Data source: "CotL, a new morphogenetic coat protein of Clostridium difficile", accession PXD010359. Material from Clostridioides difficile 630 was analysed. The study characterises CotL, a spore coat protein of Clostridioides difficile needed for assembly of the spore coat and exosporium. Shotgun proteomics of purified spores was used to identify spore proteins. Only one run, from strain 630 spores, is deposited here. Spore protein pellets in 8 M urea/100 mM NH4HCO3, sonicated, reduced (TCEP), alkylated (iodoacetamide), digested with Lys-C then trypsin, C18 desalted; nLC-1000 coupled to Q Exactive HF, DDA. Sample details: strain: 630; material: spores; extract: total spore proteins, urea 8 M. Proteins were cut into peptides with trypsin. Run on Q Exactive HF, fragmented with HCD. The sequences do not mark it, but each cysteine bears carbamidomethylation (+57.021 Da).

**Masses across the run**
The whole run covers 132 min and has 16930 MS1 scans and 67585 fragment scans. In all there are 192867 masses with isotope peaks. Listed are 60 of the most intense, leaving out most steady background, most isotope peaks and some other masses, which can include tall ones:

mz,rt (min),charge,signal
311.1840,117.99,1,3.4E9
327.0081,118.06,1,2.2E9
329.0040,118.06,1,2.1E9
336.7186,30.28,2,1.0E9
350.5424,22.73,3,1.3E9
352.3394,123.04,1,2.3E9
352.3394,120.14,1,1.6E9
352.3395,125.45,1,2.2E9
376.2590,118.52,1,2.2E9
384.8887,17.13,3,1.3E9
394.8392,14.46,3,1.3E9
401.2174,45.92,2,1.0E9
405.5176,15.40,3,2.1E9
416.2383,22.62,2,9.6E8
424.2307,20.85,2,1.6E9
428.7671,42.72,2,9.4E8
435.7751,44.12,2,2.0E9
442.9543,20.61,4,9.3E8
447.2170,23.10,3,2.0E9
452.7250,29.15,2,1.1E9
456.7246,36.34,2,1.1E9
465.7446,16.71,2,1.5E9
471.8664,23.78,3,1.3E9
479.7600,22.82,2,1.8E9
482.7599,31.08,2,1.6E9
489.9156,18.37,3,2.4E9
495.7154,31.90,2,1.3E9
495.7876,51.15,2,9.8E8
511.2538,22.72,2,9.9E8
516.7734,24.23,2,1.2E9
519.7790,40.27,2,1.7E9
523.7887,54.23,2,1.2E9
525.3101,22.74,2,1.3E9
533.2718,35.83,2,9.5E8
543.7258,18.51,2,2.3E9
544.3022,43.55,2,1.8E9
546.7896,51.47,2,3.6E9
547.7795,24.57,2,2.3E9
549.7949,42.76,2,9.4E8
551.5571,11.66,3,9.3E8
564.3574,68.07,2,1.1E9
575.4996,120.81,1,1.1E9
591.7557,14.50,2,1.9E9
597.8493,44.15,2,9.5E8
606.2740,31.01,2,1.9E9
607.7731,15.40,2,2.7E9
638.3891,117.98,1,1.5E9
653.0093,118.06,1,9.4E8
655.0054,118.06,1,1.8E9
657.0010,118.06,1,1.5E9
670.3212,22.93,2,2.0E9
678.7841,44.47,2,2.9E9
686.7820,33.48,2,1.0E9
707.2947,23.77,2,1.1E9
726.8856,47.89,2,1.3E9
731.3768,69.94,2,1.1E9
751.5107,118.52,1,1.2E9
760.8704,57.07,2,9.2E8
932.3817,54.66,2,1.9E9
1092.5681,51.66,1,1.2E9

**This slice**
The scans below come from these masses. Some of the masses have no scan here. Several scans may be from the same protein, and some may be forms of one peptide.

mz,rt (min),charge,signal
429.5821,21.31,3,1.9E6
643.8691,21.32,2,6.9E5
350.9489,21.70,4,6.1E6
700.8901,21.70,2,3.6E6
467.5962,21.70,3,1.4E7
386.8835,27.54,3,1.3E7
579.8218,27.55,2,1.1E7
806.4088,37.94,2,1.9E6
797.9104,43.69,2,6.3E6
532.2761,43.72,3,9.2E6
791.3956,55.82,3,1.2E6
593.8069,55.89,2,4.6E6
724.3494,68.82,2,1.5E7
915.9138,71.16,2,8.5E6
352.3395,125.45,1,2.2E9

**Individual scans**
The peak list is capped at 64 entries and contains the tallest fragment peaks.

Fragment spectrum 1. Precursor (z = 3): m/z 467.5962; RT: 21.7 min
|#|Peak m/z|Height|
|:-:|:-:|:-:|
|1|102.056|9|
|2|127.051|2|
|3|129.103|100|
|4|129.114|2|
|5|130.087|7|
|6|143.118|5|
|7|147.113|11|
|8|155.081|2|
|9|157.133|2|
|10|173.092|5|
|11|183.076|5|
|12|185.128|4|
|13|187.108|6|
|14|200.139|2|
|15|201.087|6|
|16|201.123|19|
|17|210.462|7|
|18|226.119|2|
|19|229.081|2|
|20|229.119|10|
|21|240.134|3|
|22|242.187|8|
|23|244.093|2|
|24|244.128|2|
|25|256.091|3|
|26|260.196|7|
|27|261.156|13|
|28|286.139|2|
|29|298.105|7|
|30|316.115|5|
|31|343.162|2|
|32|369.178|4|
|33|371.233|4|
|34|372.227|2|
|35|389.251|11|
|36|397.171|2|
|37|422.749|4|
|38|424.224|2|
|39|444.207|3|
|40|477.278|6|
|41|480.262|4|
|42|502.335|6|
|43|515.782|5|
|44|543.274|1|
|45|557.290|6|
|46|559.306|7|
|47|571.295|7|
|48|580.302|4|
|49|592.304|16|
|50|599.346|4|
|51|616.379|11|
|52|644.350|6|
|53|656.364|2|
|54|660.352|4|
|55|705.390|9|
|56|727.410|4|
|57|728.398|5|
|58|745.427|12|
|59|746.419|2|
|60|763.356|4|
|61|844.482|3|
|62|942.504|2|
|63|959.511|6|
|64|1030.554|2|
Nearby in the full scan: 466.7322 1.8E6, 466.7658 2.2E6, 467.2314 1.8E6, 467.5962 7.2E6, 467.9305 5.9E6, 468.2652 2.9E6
Fragment annotation: y1 147.113; y2 261.156; y3 389.251; y4 502.335; y5 616.379; y6 745.427; y7 844.482; y7++ 422.749; y8 959.511; y8++ 480.262; y9 1030.554; y9++ 515.782; y10++ 580.302; y11++ 644.350; b2 242.187; b3 371.233; b5 557.290; b6 656.364; y1-H2O 129.103; y1-NH3 130.087; y2-NH3 244.128; y3-NH3 372.227; y5-NH3 599.346; y6-H2O 727.410; y6-NH3 728.398; y10-H2O++ 571.295; int ADV 286.139; int EAD-H2O 298.105; int EAD 316.115; int VEN 343.162; int KEAD 444.207; imm E 102.056
Candidates, best first:
1. LKEADVENIKNK | 99%
From: Uridine kinase (CD630_05570, Q189A1)

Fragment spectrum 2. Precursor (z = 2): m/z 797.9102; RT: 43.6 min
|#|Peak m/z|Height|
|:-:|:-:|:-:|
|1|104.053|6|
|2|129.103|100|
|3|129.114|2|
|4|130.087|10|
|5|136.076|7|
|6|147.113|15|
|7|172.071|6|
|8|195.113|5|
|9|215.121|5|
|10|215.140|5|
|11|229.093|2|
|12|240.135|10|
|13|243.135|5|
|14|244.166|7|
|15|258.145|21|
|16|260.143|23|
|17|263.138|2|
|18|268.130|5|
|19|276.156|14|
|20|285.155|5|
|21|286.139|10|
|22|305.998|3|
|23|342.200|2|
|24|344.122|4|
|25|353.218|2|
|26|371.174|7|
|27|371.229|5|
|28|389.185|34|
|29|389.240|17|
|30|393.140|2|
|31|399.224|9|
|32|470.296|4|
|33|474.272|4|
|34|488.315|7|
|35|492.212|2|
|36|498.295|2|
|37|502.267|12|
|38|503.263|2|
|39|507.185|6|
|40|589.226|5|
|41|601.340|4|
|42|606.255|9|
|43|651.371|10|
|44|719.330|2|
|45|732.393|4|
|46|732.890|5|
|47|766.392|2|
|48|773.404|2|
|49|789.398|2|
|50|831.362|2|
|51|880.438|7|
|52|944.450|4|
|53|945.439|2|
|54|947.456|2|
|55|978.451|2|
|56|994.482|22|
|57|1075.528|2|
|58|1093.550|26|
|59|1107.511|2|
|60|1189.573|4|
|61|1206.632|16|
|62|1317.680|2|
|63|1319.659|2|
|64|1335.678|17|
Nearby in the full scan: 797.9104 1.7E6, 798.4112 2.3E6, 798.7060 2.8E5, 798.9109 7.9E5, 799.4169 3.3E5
Fragment annotation: y1 147.113; y2 276.156; y3 389.240; y4 488.315; y5 651.371; y6 766.392; y7 880.438; y8 994.482; y9 1093.550; y10 1206.632; y11 1335.678; y12++ 732.393; b2 260.143; b3 389.185; b4 502.267; b5 601.340; b8 944.450; b9 1107.511; b11 1319.659; y1-H2O 129.103; y1-NH3 130.087; y2-H2O 258.145; y3-H2O 371.229; y4-H2O 470.296; y9-H2O 1075.528; y11-H2O 1317.680; b3-H2O 371.174; b10-NH3 1189.573; a4 474.272; p-NH3++ 789.398; int EI-CO 215.140; int NN 229.093; int EI 243.135; int YV 263.138; int EIV 342.200; int NND 344.122; int NDY 393.140; int NDYV 492.212; int NNDY 507.185; imm M 104.053; imm Y 136.076; y12++ 13C 732.890
Candidates, best first:
1. MKEIVNNDYVIEK | 99%
From: Uridine kinase (CD630_05570, Q189A1)

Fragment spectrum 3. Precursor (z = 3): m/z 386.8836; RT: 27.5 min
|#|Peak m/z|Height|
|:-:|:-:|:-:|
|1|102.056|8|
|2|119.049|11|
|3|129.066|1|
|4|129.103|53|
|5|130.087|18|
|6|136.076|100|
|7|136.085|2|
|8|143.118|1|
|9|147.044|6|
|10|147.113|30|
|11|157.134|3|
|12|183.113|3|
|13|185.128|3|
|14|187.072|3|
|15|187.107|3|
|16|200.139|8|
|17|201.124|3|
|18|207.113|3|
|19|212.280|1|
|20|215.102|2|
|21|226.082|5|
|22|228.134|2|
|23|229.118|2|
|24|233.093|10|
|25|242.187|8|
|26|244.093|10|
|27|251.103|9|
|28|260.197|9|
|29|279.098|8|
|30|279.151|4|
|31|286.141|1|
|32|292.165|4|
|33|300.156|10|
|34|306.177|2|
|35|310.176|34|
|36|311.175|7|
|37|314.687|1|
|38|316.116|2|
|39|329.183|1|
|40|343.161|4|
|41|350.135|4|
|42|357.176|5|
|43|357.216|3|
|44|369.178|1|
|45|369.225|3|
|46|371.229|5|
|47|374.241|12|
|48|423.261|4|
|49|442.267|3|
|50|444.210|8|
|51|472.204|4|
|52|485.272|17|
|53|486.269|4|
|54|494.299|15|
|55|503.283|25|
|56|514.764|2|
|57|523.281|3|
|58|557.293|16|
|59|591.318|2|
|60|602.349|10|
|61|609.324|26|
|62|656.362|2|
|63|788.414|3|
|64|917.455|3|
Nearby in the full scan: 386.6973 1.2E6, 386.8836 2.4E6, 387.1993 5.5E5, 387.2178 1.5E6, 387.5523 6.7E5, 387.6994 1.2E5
Against scan 1, this peptide measures about 242.14 Da lighter. The peaks in common include that scan's b2, b3, b5, b6 and y1. Shifted by that mass: that scan's y4 to 260.197 (y2 here), y5 to 374.241 (y3 here), y6 to 503.283 (y4 here), y7 to 602.349 (y5 here), y9 to 788.414 (y7 here).
Fragment annotation: y1 147.113; y2 260.197; y3 374.241; y4 503.283; y5 602.349; y7 788.414; y8 917.455; y9++ 523.281; b2 242.187; b3 371.229; b4 442.267; b5 557.293; b5++ 279.151; b6 656.362; y1-H2O 129.103; y1-NH3 130.087; y3-NH3 357.216; y4-H2O 485.272; y9-NH3++ 514.764; int ADV 286.141; int KEA-H2O 311.175; int EAD 316.116; int KEA 329.183; int VEN 343.161; int ENI 357.176; int KEAD 444.210; imm E 102.056
Candidates, best first:
1. LKEADVENIK | 99%
From: Uridine kinase (CD630_05570, Q189A1)

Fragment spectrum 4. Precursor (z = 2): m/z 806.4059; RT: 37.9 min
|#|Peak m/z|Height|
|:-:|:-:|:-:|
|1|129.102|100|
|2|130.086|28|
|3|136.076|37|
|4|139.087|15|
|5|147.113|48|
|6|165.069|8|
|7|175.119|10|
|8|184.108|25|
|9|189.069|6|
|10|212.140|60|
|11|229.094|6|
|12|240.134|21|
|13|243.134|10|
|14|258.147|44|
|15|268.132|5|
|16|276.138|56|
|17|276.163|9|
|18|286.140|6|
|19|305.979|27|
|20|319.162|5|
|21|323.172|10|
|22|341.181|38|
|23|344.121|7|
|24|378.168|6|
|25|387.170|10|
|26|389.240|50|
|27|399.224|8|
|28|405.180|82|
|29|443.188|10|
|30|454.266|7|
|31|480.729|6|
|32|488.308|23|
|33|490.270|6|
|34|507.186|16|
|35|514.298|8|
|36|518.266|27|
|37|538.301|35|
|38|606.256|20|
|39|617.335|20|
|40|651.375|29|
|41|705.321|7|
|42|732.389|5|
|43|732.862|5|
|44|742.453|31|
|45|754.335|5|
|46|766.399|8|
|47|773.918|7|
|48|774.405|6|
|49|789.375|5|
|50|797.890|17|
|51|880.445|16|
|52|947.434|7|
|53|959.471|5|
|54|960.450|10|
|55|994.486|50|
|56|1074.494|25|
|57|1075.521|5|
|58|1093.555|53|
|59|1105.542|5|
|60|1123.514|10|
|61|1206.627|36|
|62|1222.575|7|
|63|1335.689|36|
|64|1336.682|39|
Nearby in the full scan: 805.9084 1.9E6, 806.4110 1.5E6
Fragment annotation: y1 147.113; y3 389.240; y4 488.308; y5 651.375; y6 766.399; y7 880.445; y8 994.486; y9 1093.555; y10 1206.627; y11 1335.689; y12++ 732.389; b2 276.138; b3 405.180; b4 518.266; b5 617.335; b8 960.450; b8++ 480.729; b9 1123.514; b10 1222.575; b12++ 732.862; y1-H2O 129.102; y1-NH3 130.086; y2-H2O 258.147; b2-CH4SO 212.140; b3-CH4SO 341.181; b3-H2O 387.170; b4-CH4SO 454.266; a4 490.270; int NN 229.094; int EI 243.134; int NND 344.121; int DYV 378.168; int VNND 443.188; int NNDY 507.186; imm Y 136.076; y11 13C 1336.682
Candidates, best first:
1. M(ox)KEIVNNDYVIEK at M+1 | 99%
From: Uridine kinase (CD630_05570, Q189A1)

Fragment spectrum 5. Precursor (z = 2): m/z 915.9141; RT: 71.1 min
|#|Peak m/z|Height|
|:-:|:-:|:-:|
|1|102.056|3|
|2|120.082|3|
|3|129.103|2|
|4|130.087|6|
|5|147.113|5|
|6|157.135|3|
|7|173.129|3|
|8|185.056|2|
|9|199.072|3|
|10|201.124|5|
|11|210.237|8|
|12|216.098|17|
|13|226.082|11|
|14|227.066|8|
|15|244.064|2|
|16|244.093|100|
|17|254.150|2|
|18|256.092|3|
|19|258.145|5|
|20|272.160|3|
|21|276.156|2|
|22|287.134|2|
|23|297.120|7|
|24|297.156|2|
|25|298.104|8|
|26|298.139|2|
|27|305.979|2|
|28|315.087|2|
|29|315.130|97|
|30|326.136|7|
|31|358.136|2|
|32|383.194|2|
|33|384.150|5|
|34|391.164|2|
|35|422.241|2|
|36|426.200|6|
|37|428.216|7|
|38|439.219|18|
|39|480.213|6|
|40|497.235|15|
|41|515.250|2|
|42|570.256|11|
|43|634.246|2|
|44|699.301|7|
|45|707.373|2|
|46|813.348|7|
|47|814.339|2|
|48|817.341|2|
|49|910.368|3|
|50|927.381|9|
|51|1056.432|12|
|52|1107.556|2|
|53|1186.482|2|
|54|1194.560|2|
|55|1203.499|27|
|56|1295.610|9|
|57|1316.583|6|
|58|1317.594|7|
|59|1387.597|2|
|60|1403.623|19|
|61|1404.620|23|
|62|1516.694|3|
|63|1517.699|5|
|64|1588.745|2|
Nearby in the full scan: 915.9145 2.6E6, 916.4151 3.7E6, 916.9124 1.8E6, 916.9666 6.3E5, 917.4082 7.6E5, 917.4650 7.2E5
Fragment annotation: y1 147.113; y2 276.156; y3 439.219; y4 570.256; y5 699.301; y6 813.348; y7 927.381; y8 1056.432; y9 1203.499; y10 1316.583; y11 1403.623; y12 1516.694; b2 244.093; b3 315.130; b4 428.216; b5 515.250; y1-H2O 129.103; y1-NH3 130.087; y2-H2O 258.145; y7-NH3 910.368; y9-NH3 1186.482; b2-H2O 226.082; b2-NH3 227.066; b3-H2O 297.120; b3-NH3 298.104; b5-H2O 497.235; a2 216.098; a3 287.134; int IS-CO 173.129; int IS 201.124; int AIS-H2O 254.150; int AIS 272.160; int ENN 358.136; int FEN 391.164; imm E 102.056; imm F 120.082; y10 13C 1317.594; y11 13C 1404.620
Candidates, best first:
1. NEAISIFENNEMYEK | 99%
From: Uridine kinase (CD630_05570, Q189A1)

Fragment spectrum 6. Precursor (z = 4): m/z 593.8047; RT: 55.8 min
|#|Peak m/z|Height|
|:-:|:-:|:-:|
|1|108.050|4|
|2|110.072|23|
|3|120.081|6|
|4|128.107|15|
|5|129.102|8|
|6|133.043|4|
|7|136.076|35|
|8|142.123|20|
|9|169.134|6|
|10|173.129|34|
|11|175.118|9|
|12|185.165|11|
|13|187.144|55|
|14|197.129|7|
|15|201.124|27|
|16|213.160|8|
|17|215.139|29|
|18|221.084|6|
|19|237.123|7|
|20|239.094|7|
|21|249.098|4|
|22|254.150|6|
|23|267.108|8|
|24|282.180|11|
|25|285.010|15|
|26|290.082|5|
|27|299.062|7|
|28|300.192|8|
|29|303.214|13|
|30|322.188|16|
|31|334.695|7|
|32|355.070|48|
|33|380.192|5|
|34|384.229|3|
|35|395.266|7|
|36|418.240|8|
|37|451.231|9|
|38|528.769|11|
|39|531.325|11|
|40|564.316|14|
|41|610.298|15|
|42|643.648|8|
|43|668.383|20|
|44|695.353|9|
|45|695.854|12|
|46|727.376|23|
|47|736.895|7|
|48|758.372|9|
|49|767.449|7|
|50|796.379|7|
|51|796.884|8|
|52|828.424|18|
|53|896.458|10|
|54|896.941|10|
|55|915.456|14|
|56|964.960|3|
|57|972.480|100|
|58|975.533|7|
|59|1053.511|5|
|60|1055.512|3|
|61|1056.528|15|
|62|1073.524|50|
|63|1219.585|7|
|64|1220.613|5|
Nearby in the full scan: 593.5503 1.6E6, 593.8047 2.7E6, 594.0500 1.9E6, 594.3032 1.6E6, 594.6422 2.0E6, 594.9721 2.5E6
Fragment annotation: y2 303.214; y3 418.240; y4 531.325; y5 668.383; y5++ 334.695; y6 767.449; y6++ 384.229; y8 1056.528; y8++ 528.769; y9 1219.585; y9++ 610.298; y11++ 695.353; y13++ 796.379; y16++ 964.960; y16+++ 643.648; b2 201.124; y1-H2O 129.102; a2 173.129; int IEH 380.192; imm H 110.072; imm C(cam) 133.043; imm Y 136.076; y11++ 13C 695.854; y13++ 13C 796.884
Candidates, best first:
1. VTIEHSLSDGLYCEVHIDRK at M+1 | 90%
From: Uridine kinase (CD630_05570, Q189A1)

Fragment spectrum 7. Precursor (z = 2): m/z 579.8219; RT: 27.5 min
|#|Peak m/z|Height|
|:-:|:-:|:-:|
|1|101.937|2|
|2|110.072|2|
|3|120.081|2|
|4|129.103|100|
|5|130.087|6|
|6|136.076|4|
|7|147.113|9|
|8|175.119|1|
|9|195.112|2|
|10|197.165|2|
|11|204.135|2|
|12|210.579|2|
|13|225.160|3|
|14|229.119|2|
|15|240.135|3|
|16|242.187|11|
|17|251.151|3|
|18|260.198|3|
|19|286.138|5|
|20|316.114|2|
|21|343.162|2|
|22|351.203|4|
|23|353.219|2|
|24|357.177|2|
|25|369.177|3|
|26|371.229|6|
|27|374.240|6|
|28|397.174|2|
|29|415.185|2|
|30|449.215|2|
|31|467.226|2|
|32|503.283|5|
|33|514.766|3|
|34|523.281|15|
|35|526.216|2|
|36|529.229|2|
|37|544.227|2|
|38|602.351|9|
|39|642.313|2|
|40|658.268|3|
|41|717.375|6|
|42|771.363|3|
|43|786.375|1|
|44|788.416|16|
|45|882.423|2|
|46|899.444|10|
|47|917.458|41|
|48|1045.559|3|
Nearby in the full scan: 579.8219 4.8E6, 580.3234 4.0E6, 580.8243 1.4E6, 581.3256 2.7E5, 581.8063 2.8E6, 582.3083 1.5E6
Same neutral mass as scan 3, in a different charge state and at about the same time. Shared peaks include that scan's y1, y2, y3, y4, y5, y7, y8 and y9++.
Fragment annotation: y1 147.113; y2 260.198; y3 374.240; y4 503.283; y5 602.351; y6 717.375; y7 788.416; y8 917.458; y9 1045.559; y9++ 523.281; b2 242.187; b3 371.229; b8 899.444; y1-H2O 129.103; y1-NH3 130.087; y9-NH3++ 514.766; b2-NH3 225.160; b3-H2O 353.219; b8-NH3 882.423; int VE 229.119; int ADV 286.138; int EAD 316.114; int VEN 343.162; int ENI 357.177; int EADV 415.185
Candidates, best first:
1. LKEADVENIK | 99%
From: Uridine kinase (CD630_05570, Q189A1)

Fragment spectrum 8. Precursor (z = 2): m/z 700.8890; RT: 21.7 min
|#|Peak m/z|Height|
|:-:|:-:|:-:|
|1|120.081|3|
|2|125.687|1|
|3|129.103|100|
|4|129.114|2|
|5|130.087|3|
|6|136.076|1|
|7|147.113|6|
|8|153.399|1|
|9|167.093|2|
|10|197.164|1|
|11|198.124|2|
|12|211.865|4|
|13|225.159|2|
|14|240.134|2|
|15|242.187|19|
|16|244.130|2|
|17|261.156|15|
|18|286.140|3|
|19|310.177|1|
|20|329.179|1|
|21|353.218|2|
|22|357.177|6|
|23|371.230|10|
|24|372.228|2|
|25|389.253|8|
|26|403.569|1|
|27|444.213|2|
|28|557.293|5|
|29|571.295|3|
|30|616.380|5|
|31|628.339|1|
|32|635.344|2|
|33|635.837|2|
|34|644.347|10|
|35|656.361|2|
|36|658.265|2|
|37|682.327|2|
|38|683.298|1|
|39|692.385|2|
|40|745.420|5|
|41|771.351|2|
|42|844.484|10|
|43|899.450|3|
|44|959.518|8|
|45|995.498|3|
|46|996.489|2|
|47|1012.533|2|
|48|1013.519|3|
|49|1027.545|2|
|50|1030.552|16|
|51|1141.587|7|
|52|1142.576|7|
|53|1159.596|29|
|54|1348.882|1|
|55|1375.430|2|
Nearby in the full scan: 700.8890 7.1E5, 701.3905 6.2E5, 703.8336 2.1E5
The same neutral mass as scan 1, in a different charge state and at about the same time. The peaks in common include scan 1's y2, y3, y5, y6, y7, y8, y9 and y11++.
Fragment annotation: y1 147.113; y2 261.156; y3 389.253; y5 616.380; y6 745.420; y7 844.484; y8 959.518; y9 1030.552; y10 1159.596; y11++ 644.347; b2 242.187; b3 371.230; b5 557.293; b6 656.361; b8 899.450; b9 1012.533; y1-H2O 129.103; y1-NH3 130.087; y2-NH3 244.130; y3-NH3 372.228; y9-NH3 1013.519; y10-H2O 1141.587; y10-NH3 1142.576; y10-H2O++ 571.295; y11-H2O++ 635.344; y11-NH3++ 635.837; b2-NH3 225.159; b3-H2O 353.218; b9-NH3 995.498; p-NH3++ 692.385; int ADV 286.140; int ENI 357.177; int KEAD 444.213
Candidates, best first:
1. LKEADVENIKNK | 99%
From: Uridine kinase (CD630_05570, Q189A1)

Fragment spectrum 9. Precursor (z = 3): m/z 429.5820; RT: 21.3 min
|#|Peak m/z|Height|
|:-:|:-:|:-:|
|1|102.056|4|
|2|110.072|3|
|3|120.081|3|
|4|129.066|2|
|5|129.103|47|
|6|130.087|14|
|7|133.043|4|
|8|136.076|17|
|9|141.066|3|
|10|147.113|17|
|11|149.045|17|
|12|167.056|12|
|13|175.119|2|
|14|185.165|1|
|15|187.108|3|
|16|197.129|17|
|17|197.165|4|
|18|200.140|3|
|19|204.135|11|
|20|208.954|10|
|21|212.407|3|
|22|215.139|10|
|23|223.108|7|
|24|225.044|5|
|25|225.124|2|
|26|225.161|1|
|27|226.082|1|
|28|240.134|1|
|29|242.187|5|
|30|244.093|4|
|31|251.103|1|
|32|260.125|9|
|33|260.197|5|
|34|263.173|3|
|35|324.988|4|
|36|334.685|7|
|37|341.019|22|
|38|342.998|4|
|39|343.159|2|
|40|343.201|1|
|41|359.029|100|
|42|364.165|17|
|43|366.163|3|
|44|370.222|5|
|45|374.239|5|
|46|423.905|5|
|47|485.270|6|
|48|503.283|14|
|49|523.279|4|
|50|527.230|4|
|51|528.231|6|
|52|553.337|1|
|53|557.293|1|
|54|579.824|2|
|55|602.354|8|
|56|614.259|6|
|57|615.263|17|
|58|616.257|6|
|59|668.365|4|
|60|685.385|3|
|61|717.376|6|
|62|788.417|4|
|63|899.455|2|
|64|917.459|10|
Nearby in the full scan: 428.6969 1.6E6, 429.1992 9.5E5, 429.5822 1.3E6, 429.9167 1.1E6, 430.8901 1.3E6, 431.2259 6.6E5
Compared with scan 7, the neutral mass is about 128.09 Da heavier. The peaks in common include scan 7's y2, y3, y4, y5, y6, y7, y8 and y9++.
Fragment annotation: y1 147.113; y2 260.197; y3 374.239; y4 503.283; y5 602.354; y6 717.376; y7 788.417; y8 917.459; y9++ 523.279; y10++ 579.824; b2 242.187; b6 685.385; b6++ 343.201; y1-H2O 129.103; y1-NH3 130.087; y4-H2O 485.270; y8-H2O 899.455; b2-NH3 225.161; b5-NH3 553.337; b6-NH3 668.365; b6-NH3++ 334.685; p-NH3+++ 423.905; int VEN 343.159; imm E 102.056
Candidates, best first:
1. KLKEADVENIK | 99%
From: Uridine kinase (CD630_05570, Q189A1)

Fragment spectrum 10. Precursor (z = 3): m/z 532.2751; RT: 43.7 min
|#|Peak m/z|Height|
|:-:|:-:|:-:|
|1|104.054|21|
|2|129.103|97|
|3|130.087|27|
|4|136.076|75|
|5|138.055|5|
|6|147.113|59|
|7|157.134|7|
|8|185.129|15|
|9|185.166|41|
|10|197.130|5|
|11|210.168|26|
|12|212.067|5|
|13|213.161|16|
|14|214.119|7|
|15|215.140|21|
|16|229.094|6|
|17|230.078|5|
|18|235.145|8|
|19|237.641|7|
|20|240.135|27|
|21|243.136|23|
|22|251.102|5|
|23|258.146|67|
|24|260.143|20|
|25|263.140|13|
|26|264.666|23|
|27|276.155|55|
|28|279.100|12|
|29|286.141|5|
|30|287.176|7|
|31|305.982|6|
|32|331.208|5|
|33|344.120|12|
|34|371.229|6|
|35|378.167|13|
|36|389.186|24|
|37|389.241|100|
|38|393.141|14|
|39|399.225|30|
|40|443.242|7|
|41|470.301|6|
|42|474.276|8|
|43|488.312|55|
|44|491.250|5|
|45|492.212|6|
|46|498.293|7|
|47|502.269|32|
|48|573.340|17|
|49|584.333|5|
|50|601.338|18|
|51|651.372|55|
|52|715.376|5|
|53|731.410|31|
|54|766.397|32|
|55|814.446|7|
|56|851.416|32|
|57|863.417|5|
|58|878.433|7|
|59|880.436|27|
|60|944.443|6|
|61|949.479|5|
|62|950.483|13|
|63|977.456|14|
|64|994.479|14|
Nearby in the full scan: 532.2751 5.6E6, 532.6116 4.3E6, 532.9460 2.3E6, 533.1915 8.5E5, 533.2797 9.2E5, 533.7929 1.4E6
The same neutral mass as scan 2, in a different charge state and at about the same time. Recurring here: that scan's y1, y2, y3, y4, y5, y6, y7 and y8.
Fragment annotation: y1 147.113; y2 276.155; y3 389.241; y4 488.312; y5 651.372; y6 766.397; y7 880.436; y8 994.479; b2 260.143; b3 389.186; b4 502.269; b5 601.338; b6 715.376; b8 944.443; y1-H2O 129.103; y1-NH3 130.087; y2-H2O 258.146; y3-H2O 371.229; y4-H2O 470.301; y7-NH3 863.417; y8-NH3 977.456; a4 474.276; a5 573.340; int IV-CO 185.166; int IV 213.161; int VN 214.119; int EI-CO 215.140; int NN 229.094; int ND 230.078; int YV-CO 235.145; int EI 243.136; int DY-CO 251.102; int YV 263.140; int DY 279.100; int NND 344.120; int DYV 378.167; int NDY 393.141; int DYVI 491.250; int NDYV 492.212; imm M 104.054; imm Y 136.076
Candidates, best first:
1. MKEIVNNDYVIEK | 99%
From: Uridine kinase (CD630_05570, Q189A1)

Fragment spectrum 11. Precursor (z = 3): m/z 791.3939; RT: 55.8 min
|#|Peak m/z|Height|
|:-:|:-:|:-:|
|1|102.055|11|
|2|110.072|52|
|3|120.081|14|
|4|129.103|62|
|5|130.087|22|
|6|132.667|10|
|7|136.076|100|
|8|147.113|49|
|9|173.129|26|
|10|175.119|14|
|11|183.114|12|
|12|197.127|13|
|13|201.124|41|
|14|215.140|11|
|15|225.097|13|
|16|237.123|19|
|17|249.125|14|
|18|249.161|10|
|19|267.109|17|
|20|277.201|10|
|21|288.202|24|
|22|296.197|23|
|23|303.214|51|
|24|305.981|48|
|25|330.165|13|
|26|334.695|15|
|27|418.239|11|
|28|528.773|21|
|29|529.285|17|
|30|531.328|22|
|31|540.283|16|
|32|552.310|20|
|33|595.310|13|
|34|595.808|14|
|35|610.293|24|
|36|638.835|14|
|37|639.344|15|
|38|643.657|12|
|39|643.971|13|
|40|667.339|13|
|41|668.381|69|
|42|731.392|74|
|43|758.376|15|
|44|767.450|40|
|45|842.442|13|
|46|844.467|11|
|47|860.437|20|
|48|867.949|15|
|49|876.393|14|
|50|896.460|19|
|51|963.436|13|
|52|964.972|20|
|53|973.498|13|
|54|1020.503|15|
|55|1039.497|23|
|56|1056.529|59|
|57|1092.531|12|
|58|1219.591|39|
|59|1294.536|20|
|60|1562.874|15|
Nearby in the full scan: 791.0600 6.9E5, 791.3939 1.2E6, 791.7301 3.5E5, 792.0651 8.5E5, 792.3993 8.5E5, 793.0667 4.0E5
Fragment annotation: y1 147.113; y2 303.214; y3 418.239; y4 531.328; y5 668.381; y5++ 334.695; y6 767.450; y8 1056.529; y8++ 528.773; y9 1219.591; y9++ 610.293; y16++ 964.972; b2 201.124; b6 667.339; b10 1039.497; y1-H2O 129.103; y1-NH3 130.087; y17-H2O++ 1020.503; b2-H2O 183.114; b3-H2O 296.197; a2 173.129; a6 639.344; int TI-H2O 197.127; int TI 215.140; int HS 225.097; int EH 267.109; imm E 102.055; imm H 110.072; imm Y 136.076
Candidates, best first:
1. VTIEHSLSDGLYCEVHIDRK at M+1 | 99%
From: Uridine kinase (CD630_05570, Q189A1)

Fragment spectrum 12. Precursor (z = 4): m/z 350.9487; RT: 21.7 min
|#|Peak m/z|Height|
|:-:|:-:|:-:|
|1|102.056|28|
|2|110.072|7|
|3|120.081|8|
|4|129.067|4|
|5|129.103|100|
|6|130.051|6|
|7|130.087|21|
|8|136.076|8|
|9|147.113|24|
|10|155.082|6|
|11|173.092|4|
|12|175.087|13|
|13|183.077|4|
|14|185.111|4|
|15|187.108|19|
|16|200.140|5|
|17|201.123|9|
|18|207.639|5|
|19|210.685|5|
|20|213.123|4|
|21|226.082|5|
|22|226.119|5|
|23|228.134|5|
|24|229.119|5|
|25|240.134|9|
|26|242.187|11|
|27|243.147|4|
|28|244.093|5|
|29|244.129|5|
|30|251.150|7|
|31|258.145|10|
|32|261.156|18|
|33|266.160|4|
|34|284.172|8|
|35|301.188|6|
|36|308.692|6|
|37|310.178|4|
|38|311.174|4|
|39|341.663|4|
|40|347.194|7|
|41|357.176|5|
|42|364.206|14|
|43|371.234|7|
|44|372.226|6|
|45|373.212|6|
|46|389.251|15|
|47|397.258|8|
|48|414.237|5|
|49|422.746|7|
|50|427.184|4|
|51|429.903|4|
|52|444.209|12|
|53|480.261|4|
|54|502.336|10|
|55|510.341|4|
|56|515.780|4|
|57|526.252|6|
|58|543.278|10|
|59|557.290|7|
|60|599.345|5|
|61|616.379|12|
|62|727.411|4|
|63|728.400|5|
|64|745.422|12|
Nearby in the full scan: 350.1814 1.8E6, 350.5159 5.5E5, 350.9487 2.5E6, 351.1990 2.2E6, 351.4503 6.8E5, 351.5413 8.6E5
The same neutral mass as scan 1, in a different charge state and at about the same time. The peaks in common include scan 1's y2, y3, y4, y5, y6, y7++, y8++ and y9++.
Fragment annotation: y1 147.113; y2 261.156; y3 389.251; y4 502.336; y5 616.379; y5++ 308.692; y6 745.422; y6++ 373.212; y7++ 422.746; y8++ 480.261; y9++ 515.780; y11+++ 429.903; b2 242.187; b3 371.234; b5 557.290; y1-H2O 129.103; y1-NH3 130.087; y2-H2O 243.147; y2-NH3 244.129; y3-NH3 372.226; y5-NH3 599.345; y6-H2O 727.411; y6-NH3 728.400; y6-H2O++ 364.206; y7-NH3++ 414.237; b4-NH3++ 213.123; int ENI 357.176; int KEAD 444.209; imm E 102.056
Candidates, best first:
1. LKEADVENIKNK | 99%
From: Uridine kinase (CD630_05570, Q189A1)

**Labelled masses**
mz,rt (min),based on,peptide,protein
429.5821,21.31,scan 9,KLKEADVENIK,Uridine kinase (Q189A1)
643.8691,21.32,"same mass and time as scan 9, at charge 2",KLKEADVENIK,Uridine kinase (Q189A1)
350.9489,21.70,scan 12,LKEADVENIKNK,Uridine kinase (Q189A1)
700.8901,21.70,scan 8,LKEADVENIKNK,Uridine kinase (Q189A1)
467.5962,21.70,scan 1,LKEADVENIKNK,Uridine kinase (Q189A1)
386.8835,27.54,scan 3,LKEADVENIK,Uridine kinase (Q189A1)
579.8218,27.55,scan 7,LKEADVENIK,Uridine kinase (Q189A1)
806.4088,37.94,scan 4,M(ox)KEIVNNDYVIEK at M+1,Uridine kinase (Q189A1)
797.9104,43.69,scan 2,MKEIVNNDYVIEK,Uridine kinase (Q189A1)
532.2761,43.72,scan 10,MKEIVNNDYVIEK,Uridine kinase (Q189A1)
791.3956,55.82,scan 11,VTIEHSLSDGLYCEVHIDRK at M+1,Uridine kinase (Q189A1)
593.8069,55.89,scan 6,VTIEHSLSDGLYCEVHIDRK at M+1,Uridine kinase (Q189A1)
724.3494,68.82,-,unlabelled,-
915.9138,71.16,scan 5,NEAISIFENNEMYEK,Uridine kinase (Q189A1)
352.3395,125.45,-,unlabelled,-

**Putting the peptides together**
- Scans 1, 2, 3, 4, 5, 6, 7, 8, 9, 10, 11 and 12: 6 peptides of Uridine kinase (CD630_05570, Q189A1). These scans cover residues 98-142 and 148-162 of its 555 residues.